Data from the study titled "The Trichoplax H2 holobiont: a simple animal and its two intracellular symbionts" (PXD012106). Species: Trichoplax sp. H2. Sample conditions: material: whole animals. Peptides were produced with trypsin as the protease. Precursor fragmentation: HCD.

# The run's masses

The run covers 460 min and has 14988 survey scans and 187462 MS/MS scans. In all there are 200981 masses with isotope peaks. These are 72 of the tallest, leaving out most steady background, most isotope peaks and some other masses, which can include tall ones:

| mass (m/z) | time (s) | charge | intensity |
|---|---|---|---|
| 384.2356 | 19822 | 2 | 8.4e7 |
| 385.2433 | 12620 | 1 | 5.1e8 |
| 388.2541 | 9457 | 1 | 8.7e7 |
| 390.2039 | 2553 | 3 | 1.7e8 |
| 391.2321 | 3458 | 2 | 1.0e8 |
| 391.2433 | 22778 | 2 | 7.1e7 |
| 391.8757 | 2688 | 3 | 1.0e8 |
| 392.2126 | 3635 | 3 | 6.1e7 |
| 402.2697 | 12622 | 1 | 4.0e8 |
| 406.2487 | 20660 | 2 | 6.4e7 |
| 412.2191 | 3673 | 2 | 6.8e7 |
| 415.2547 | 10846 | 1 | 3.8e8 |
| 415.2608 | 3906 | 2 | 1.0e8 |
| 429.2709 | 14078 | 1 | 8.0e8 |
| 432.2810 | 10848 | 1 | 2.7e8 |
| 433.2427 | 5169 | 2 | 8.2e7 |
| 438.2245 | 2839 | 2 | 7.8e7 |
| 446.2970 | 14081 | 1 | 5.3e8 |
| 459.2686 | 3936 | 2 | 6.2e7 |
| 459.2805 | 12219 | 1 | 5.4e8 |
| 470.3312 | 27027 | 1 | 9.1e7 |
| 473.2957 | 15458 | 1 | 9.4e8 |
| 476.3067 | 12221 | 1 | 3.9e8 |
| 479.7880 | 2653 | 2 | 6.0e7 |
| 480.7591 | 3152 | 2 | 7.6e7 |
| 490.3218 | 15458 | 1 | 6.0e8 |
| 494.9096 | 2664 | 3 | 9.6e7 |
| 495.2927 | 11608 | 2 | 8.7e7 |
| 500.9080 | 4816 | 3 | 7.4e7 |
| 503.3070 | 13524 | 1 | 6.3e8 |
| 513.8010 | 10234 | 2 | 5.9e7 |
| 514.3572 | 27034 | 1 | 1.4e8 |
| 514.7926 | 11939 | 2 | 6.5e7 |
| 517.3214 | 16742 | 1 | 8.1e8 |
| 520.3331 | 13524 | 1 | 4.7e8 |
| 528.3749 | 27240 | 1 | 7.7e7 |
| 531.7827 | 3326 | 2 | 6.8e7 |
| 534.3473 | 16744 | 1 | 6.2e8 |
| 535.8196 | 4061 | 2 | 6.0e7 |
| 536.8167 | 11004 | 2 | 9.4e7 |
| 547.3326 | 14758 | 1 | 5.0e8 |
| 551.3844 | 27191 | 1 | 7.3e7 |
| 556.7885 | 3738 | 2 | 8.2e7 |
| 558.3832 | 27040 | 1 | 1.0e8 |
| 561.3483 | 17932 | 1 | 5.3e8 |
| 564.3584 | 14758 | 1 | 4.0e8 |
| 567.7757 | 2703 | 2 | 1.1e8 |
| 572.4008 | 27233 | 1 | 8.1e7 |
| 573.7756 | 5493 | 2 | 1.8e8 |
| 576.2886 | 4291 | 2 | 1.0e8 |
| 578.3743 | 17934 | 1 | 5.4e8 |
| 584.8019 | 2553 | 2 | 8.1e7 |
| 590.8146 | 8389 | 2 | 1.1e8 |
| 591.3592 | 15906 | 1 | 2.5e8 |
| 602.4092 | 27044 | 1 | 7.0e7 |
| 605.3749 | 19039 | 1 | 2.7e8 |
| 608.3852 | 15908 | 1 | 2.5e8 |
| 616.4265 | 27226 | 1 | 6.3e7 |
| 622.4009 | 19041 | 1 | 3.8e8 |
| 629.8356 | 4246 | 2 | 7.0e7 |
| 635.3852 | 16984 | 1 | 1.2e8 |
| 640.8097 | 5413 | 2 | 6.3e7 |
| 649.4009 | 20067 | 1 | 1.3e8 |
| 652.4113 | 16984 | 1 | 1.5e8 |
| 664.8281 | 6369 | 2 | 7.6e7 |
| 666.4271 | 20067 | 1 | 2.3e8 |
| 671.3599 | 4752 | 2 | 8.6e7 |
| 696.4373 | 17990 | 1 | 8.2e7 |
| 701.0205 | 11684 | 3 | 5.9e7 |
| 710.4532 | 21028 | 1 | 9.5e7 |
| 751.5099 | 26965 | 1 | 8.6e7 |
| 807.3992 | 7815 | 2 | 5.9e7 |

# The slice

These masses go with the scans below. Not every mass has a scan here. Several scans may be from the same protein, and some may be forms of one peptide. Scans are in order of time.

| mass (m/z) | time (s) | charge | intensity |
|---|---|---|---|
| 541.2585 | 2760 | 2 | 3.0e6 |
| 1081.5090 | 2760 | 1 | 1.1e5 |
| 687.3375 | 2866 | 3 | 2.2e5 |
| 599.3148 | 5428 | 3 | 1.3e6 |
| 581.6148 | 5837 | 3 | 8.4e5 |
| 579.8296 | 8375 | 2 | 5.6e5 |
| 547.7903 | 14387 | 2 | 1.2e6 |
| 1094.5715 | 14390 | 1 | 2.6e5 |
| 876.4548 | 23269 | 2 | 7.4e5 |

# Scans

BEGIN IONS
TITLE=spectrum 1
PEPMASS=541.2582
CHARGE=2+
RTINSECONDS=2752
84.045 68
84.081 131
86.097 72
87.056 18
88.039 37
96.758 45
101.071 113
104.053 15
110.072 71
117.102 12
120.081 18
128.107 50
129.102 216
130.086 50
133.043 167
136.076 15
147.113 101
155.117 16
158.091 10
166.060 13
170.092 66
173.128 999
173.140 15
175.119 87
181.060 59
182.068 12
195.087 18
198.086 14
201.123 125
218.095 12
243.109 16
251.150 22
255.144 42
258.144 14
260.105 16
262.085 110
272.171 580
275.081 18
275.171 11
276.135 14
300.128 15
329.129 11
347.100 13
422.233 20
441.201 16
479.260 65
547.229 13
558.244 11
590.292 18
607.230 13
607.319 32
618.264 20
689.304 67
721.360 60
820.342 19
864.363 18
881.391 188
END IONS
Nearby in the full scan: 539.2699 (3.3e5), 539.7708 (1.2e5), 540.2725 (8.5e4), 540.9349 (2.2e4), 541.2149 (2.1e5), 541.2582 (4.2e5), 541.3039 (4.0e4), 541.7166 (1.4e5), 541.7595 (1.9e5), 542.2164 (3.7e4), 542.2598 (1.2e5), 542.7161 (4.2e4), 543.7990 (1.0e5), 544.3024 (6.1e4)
ID: TVC(cam)NQGFQK [99%]
Source protein: L-dopachrome isomerase (TRIADDRAFT_53604, B3RPN6, Trichoplax adhaerens)
Fragment ions: 147.113 -> y(1)+, 275.171 -> y(2)+, 479.260 -> y(4)+, 607.319 -> y(5)+, 721.360 -> y(6)+, 881.391 -> y(7)+, 441.201 -> y(7)++, 201.123 -> b(2)+, 129.102 -> y(1)-H2O+, 130.086 -> y(1)-NH3+, 258.144 -> y(2)-NH3+, 590.292 -> y(5)-NH3+, 864.363 -> y(7)-NH3+, 173.128 -> a(2)+, 243.109 -> int NQ, 260.105 -> int VC(cam), 275.081 -> int C(cam)N, 276.135 -> int FQ, 300.128 -> int NQG, 84.045 -> Imm-Q-NH3, 84.081 -> Imm-K-NH3, 87.056 -> Imm-N, 101.071 -> Imm-Q, 120.081 -> Imm-F, 133.043 -> Imm-C(cam)
Probable co-eluting peptide: NM(ox)MAAC(cam)DPR (2+, m/z 541.21): 175.119 -> y(1)+, 262.085 -> b(2)+, 272.171 -> y(2)+, 547.229 -> y(4)+, 618.264 -> y(5)+, 689.304 -> y(6)+, 820.342 -> y(7)+

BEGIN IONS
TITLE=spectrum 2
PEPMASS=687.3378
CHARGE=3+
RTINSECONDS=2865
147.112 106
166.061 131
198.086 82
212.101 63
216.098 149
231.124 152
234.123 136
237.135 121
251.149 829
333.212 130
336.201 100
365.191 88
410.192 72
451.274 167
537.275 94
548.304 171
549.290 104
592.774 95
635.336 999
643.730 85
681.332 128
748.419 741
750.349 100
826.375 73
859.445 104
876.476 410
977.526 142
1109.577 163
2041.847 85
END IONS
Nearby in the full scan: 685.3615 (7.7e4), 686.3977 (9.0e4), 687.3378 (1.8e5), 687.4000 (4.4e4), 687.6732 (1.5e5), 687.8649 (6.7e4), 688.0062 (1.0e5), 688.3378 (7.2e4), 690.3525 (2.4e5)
ID: IHNTTNSSNNTQLSSQSVK [99%]
Source protein: Synaptotagmin 7 (Syt7, B3SBZ5, Trichoplax adhaerens)
Fragment ions: 147.112 -> y(1)+, 333.212 -> y(3)+, 548.304 -> y(5)+, 635.336 -> y(6)+, 748.419 -> y(7)+, 876.476 -> y(8)+, 977.526 -> y(9)+, 251.149 -> b(2)+, 365.191 -> b(3)+, 681.332 -> b(6)+, 859.445 -> y(8)-NH3+, 750.349 -> b(7)-H2O+, 198.086 -> int NT-H2O, 216.098 -> int NT

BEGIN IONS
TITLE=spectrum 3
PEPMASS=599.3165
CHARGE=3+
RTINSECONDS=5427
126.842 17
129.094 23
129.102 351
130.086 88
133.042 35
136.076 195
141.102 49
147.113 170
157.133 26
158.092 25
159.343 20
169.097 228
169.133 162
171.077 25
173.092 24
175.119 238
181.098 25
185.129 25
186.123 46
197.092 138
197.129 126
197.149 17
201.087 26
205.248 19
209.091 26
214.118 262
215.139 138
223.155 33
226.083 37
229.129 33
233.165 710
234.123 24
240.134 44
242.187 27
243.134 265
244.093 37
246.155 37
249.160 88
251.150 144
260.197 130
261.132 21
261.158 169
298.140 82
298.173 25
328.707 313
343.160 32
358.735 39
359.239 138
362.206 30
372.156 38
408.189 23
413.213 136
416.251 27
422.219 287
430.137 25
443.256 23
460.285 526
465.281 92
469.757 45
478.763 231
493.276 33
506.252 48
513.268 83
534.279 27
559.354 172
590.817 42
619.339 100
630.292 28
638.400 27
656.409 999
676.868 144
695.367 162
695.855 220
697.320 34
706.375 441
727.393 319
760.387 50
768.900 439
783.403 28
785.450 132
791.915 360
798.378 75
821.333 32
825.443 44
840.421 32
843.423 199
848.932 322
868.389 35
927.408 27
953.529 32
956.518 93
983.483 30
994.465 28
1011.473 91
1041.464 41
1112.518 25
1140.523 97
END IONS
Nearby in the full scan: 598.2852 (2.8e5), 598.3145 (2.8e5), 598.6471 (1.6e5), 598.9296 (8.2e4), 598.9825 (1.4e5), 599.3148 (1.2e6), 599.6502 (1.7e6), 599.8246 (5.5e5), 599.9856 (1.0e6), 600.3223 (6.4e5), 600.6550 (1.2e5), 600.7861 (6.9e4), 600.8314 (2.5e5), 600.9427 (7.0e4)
ID: VNETNREPAEPVTLAR [99%]
Source protein: HotDog ACOT-type domain-containing protein (TRIADDRAFT_58305, B3S1I8, Trichoplax adhaerens)
Fragment ions: 175.119 -> y(1)+, 246.155 -> y(2)+, 359.239 -> y(3)+, 460.285 -> y(4)+, 559.354 -> y(5)+, 656.409 -> y(6)+, 328.707 -> y(6)++, 785.450 -> y(7)+, 953.529 -> y(9)+, 676.868 -> y(12)++, 727.393 -> y(13)++, 791.915 -> y(14)++, 848.932 -> y(15)++, 214.118 -> b(2)+, 343.160 -> b(3)+, 1011.473 -> b(9)+, 506.252 -> b(9)++, 1140.523 -> b(10)+, 158.092 -> y(1)-NH3+, 229.129 -> y(2)-NH3+, 443.256 -> y(4)-NH3+, 638.400 -> y(6)-H2O+, 783.403 -> y(14)-NH3++, 840.421 -> y(15)-NH3++, 197.092 -> b(2)-NH3+, 697.320 -> b(6)-NH3+, 994.465 -> b(9)-NH3+, 186.123 -> a(2)+, 983.483 -> a(9)+, 141.102 -> int PA-CO, 157.133 -> int LA-CO, 169.097 -> int PA, 169.133 -> int PV-CO, 173.092 -> int AE-CO, 185.129 -> int LA, 197.129 -> int PV, 201.087 -> int AE, 215.139 -> int TL, 226.083 -> int NE-H2O, 244.093 -> int NE, 298.140 -> int EPA, 298.173 -> int PVT
Probable co-eluting peptide: IELHSLTTER (2+, m/z 599.82): 243.134 -> b(2)+, 493.276 -> b(4)+, 619.339 -> y(5)+, 706.375 -> y(6)+, 956.518 -> y(8)+

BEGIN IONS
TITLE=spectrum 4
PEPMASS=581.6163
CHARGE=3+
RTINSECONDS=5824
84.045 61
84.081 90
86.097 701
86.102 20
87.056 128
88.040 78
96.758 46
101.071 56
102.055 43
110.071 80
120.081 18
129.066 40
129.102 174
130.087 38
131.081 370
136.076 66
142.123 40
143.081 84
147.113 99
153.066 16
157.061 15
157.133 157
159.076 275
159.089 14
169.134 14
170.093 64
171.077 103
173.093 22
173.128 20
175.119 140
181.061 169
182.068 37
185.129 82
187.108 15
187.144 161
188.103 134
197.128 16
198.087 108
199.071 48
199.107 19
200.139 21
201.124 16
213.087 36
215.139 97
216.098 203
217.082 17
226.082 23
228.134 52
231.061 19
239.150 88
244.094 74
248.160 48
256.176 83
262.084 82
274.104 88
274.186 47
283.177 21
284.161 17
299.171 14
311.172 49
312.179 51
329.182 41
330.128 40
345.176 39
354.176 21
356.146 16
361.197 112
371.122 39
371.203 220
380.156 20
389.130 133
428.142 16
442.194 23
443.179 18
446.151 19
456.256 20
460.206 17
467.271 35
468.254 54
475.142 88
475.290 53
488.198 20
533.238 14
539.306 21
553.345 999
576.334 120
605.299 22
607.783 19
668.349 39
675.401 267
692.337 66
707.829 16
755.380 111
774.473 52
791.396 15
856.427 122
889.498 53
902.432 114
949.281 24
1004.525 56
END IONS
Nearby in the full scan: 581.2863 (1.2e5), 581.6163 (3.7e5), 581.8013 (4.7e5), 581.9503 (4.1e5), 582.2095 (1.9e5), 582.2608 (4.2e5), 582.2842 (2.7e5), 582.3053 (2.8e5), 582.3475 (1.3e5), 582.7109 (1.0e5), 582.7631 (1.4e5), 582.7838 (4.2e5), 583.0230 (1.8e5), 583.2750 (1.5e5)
ID: NTINESDITSENIHR [99%]
Source protein: HotDog ACOT-type domain-containing protein (TRIADDRAFT_58305, B3S1I8, Trichoplax adhaerens)
Fragment ions: 175.119 -> y(1)+, 312.179 -> y(2)+, 539.306 -> y(4)+, 668.349 -> y(5)+, 755.380 -> y(6)+, 856.427 -> y(7)+, 707.829 -> y(12)++, 216.098 -> b(2)+, 329.182 -> b(3)+, 198.087 -> b(2)-H2O+, 199.071 -> b(2)-NH3+, 311.172 -> b(3)-H2O+, 87.056 -> a(1)+, 188.103 -> a(2)+, 446.151 -> int NESD, 84.045 -> Imm-E-H2O, 86.097 -> Imm-L/I, 88.040 -> Imm-D, 102.055 -> Imm-E, 110.071 -> Imm-H
Probable co-eluting peptide: SADDVVTINTK (2+, m/z 581.80): 147.113 -> y(1)+, 159.076 -> b(2)+, 248.160 -> y(2)+, 274.104 -> b(3)+, 389.130 -> b(4)+, 475.290 -> y(4)+, 488.198 -> b(5)+, 576.334 -> y(5)+, 675.401 -> y(6)+, 774.473 -> y(7)+, 889.498 -> y(8)+, 1004.525 -> y(9)+

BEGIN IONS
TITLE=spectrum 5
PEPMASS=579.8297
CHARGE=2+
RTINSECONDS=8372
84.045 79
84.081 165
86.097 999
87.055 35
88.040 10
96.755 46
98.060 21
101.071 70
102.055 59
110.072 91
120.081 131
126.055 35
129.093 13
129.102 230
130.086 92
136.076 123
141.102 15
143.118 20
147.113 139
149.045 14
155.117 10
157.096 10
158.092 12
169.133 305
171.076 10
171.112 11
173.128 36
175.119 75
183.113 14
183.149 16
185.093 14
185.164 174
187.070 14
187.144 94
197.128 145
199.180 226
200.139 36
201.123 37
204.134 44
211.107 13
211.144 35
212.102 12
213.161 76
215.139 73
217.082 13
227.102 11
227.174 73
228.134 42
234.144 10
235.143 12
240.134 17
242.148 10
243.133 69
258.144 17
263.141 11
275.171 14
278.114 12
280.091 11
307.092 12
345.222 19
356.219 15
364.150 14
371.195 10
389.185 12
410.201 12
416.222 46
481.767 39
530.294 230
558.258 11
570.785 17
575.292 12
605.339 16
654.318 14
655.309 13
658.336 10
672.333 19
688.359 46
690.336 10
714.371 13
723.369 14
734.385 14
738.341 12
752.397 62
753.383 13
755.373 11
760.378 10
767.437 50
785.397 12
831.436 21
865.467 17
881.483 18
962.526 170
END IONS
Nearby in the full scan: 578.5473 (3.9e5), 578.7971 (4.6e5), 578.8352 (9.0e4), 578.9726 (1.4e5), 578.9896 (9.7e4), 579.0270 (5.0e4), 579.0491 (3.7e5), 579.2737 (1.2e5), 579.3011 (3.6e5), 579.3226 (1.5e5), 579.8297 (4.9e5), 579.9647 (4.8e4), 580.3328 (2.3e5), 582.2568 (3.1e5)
ID: VPPLSYNIQK [99%]
Source protein: HotDog ACOT-type domain-containing protein (TRIADDRAFT_58305, B3S1I8, Trichoplax adhaerens)
Fragment ions: 147.113 -> y(1)+, 275.171 -> y(2)+, 752.397 -> y(6)+, 962.526 -> y(8)+, 481.767 -> y(8)++, 530.294 -> y(9)++, 197.128 -> b(2)+, 129.102 -> y(1)-H2O+, 130.086 -> y(1)-NH3+, 258.144 -> y(2)-NH3+, 734.385 -> y(6)-H2O+, 169.133 -> a(2)+, 173.128 -> int LS-CO, 183.113 -> int LS-H2O, 183.149 -> int PL-CO, 200.139 -> int NI-CO, 201.123 -> int LS, 211.144 -> int PL, 228.134 -> int NI, 242.148 -> int IQ, 278.114 -> int YN, 672.333 -> int PPLSYN, 84.045 -> Imm-Q-NH3, 84.081 -> Imm-K-NH3, 86.097 -> Imm-L/I, 87.055 -> Imm-N, 101.071 -> Imm-Q, 136.076 -> Imm-Y

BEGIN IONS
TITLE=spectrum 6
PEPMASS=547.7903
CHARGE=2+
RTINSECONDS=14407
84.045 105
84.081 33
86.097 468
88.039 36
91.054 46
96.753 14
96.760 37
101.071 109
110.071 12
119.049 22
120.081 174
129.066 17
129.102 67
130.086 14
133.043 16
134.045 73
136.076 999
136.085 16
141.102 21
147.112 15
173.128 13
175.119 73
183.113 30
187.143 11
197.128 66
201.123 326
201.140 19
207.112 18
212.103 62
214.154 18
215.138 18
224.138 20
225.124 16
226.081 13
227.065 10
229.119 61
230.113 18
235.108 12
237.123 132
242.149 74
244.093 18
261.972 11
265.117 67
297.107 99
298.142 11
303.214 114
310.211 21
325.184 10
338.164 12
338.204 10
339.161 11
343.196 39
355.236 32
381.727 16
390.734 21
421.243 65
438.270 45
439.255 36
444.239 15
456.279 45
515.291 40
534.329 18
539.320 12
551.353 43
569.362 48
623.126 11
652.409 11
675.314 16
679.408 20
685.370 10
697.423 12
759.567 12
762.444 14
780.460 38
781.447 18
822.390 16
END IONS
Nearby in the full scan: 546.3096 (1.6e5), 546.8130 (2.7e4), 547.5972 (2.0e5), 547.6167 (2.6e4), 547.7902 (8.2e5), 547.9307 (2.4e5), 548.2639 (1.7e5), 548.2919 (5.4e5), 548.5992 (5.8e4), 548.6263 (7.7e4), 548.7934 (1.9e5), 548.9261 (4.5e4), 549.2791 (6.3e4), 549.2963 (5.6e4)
ID: QLLTLQTYD [99%]
Source protein: AP complex subunit sigma (TRIADDRAFT_52003, B3RLH6, Trichoplax adhaerens)
Fragment ions: 134.045 -> y(1)+, 297.107 -> y(2)+, 242.149 -> b(2)+, 355.236 -> b(3)+, 456.279 -> b(4)+, 569.362 -> b(5)+, 697.423 -> b(6)+, 224.138 -> b(2)-H2O+, 225.124 -> b(2)-NH3+, 338.204 -> b(3)-NH3+, 438.270 -> b(4)-H2O+, 439.255 -> b(4)-NH3+, 551.353 -> b(5)-H2O+, 679.408 -> b(6)-H2O+, 780.460 -> b(7)-H2O+, 781.447 -> b(7)-NH3+, 101.071 -> a(1)+, 214.154 -> a(2)+, 187.143 -> int LT-CO, 197.128 -> int LT-H2O, 212.103 -> int QT-H2O, 215.138 -> int LT, 230.113 -> int QT, 237.123 -> int TY-CO, 265.117 -> int TY, 325.184 -> int TLQ-H2O, 343.196 -> int TLQ, 84.045 -> Imm-Q-NH3, 86.097 -> Imm-L/I, 88.039 -> Imm-D, 136.076 -> Imm-Y

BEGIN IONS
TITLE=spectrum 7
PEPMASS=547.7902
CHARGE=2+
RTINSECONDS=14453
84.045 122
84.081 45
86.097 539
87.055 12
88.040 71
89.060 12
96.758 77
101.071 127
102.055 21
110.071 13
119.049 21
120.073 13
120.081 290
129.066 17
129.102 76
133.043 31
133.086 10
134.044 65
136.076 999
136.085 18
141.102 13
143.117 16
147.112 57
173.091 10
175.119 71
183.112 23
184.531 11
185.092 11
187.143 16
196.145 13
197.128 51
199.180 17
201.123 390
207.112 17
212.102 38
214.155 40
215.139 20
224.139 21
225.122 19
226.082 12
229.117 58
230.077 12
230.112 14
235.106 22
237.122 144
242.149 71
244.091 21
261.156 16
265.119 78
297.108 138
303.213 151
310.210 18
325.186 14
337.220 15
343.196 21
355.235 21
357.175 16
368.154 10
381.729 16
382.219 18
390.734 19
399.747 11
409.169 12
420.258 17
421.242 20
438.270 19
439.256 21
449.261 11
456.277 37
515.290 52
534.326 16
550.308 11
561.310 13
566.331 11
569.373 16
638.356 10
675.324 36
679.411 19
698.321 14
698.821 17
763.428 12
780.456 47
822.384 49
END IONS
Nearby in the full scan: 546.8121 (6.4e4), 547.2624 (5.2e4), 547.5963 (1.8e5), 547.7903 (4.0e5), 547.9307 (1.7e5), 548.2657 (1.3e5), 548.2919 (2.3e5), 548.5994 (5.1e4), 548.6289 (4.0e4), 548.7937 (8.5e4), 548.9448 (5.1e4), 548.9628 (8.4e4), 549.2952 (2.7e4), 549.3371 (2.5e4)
Same precursor as scan 6. Shared peaks include that scan's b(2)+, b(3)+, b(4)+, b(5)+, y(1)+ and y(2)+.
ID: QLLTLQTYD [99%]
Source protein: AP complex subunit sigma (TRIADDRAFT_52003, B3RLH6, Trichoplax adhaerens)
Fragment ions: 134.044 -> y(1)+, 297.108 -> y(2)+, 242.149 -> b(2)+, 355.235 -> b(3)+, 456.277 -> b(4)+, 569.373 -> b(5)+, 224.139 -> b(2)-H2O+, 225.122 -> b(2)-NH3+, 337.220 -> b(3)-H2O+, 438.270 -> b(4)-H2O+, 439.256 -> b(4)-NH3+, 679.411 -> b(6)-H2O+, 780.456 -> b(7)-H2O+, 101.071 -> a(1)+, 214.155 -> a(2)+, 187.143 -> int LT-CO, 197.128 -> int LT-H2O, 212.102 -> int QT-H2O, 215.139 -> int LT, 230.112 -> int QT, 237.122 -> int TY-CO, 265.119 -> int TY, 325.186 -> int TLQ-H2O, 343.196 -> int TLQ, 84.045 -> Imm-Q-NH3, 86.097 -> Imm-L/I, 88.040 -> Imm-D, 136.076 -> Imm-Y

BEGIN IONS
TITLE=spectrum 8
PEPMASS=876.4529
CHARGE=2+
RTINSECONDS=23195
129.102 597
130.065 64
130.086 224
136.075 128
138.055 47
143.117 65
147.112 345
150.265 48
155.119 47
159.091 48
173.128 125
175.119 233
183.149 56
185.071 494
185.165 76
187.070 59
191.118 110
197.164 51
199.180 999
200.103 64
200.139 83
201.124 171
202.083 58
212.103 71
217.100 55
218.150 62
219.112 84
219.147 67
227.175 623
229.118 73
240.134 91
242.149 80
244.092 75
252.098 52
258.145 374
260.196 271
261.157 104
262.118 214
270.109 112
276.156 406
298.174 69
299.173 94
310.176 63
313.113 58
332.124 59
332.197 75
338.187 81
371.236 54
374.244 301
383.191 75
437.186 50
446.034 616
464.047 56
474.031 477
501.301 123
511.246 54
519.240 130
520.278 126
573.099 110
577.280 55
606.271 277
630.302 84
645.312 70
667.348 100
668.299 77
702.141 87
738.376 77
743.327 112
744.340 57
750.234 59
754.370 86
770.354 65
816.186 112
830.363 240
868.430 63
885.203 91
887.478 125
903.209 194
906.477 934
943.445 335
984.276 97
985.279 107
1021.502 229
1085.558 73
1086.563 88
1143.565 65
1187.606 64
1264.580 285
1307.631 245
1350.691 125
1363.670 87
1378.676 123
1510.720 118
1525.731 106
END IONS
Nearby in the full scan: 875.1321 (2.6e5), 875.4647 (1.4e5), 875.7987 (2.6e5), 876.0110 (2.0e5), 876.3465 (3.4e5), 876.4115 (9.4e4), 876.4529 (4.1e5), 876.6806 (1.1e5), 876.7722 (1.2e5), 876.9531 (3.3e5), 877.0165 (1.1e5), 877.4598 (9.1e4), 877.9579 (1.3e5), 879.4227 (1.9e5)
ID: LIFAGTQDPAAFMEIK [99%]
Source protein: L-dopachrome isomerase (TRIADDRAFT_53604, B3RPN6, Trichoplax adhaerens)
Fragment ions: 147.112 -> y(1)+, 260.196 -> y(2)+, 520.278 -> y(4)+, 667.348 -> y(5)+, 738.376 -> y(6)+, 906.477 -> y(8)+, 1021.502 -> y(9)+, 1307.631 -> y(12)+, 1378.676 -> y(13)+, 1525.731 -> y(14)+, 227.175 -> b(2)+, 374.244 -> b(3)+, 1085.558 -> b(11)+, 1363.670 -> b(13)+, 129.102 -> y(1)-H2O+, 130.086 -> y(1)-NH3+, 645.312 -> y(12)-H2O++, 754.370 -> y(14)-H2O++, 199.180 -> a(2)+, 240.134 -> int PAA, 332.197 -> int IFA, 1086.563 -> b(11)+ iso1

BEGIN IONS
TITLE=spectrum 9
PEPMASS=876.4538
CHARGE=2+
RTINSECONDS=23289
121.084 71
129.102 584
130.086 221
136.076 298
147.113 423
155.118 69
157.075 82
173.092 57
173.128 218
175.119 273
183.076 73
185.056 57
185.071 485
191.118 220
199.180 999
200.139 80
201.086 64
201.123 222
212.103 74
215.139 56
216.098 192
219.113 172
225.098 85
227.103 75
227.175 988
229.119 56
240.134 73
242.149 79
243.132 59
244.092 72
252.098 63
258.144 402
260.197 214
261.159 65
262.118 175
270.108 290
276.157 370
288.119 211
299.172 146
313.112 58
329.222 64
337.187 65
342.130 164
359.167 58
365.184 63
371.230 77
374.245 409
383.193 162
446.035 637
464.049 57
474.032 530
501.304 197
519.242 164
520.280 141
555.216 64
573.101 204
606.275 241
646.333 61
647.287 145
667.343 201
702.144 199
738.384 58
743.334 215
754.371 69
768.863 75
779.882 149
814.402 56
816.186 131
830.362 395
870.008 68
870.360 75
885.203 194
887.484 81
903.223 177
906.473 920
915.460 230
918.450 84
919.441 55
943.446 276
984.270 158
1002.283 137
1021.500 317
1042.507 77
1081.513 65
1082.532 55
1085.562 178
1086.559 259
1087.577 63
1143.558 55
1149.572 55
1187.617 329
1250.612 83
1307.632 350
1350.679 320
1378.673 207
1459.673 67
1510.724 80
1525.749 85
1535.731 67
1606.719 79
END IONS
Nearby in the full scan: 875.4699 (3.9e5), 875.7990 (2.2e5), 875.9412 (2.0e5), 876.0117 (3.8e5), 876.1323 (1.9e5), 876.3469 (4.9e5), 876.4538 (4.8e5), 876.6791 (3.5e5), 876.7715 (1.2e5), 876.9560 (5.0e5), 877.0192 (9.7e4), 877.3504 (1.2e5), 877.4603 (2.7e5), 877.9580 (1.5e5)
Same precursor as scan 8, but 2 min later. Recurring here: scan 8's y(4)+, y(5)+, y(6)+, y(8)+, y(9)+, y(12)+, y(13)+ and y(14)+.
ID: LIFAGTQDPAAFMEIK [99%]
Source protein: L-dopachrome isomerase (TRIADDRAFT_53604, B3RPN6, Trichoplax adhaerens)
Fragment ions: 147.113 -> y(1)+, 260.197 -> y(2)+, 520.280 -> y(4)+, 667.343 -> y(5)+, 738.384 -> y(6)+, 906.473 -> y(8)+, 1021.500 -> y(9)+, 1149.572 -> y(10)+, 1250.612 -> y(11)+, 1307.632 -> y(12)+, 1378.673 -> y(13)+, 1525.749 -> y(14)+, 227.175 -> b(2)+, 374.245 -> b(3)+, 1085.562 -> b(11)+, 129.102 -> y(1)-H2O+, 130.086 -> y(1)-NH3+, 371.230 -> y(3)-H2O+, 754.371 -> y(14)-H2O++, 199.180 -> a(2)+, 240.134 -> int PAA, 647.287 -> int PAAFME

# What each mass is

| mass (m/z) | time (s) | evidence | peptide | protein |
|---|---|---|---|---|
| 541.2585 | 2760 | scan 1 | TVC(cam)NQGFQK | L-dopachrome isomerase (B3RPN6) |
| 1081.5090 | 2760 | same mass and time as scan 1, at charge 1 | TVC(cam)NQGFQK | L-dopachrome isomerase (B3RPN6) |
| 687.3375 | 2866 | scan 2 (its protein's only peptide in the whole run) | IHNTTNSSNNTQLSSQSVK | Syt7 (rests on one peptide) |
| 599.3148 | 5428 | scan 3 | VNETNREPAEPVTLAR | HotDog ACOT-type domain-containing protein (B3S1I8) |
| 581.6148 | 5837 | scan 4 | NTINESDITSENIHR | HotDog ACOT-type domain-containing protein (B3S1I8) |
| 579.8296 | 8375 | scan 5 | VPPLSYNIQK | HotDog ACOT-type domain-containing protein (B3S1I8) |
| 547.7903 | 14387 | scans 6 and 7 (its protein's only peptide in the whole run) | QLLTLQTYD | AP complex subunit sigma (B3RLH6) (rests on one peptide) |
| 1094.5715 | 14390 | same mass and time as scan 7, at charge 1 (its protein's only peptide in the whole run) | QLLTLQTYD | AP complex subunit sigma (B3RLH6) (rests on one peptide) |
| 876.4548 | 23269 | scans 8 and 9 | LIFAGTQDPAAFMEIK | L-dopachrome isomerase (B3RPN6) |

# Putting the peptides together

- Scans 1, 8 and 9: 2 peptides of L-dopachrome isomerase (TRIADDRAFT_53604, B3RPN6, Trichoplax adhaerens). These scans cover residues 13-21 and 48-63 of its 117 residues.
- Scans 3, 4 and 5: 3 peptides of HotDog ACOT-type domain-containing protein (TRIADDRAFT_58305, B3S1I8, Trichoplax adhaerens). These scans cover residues 46-61, 190-199 and 222-236 of its 399 residues.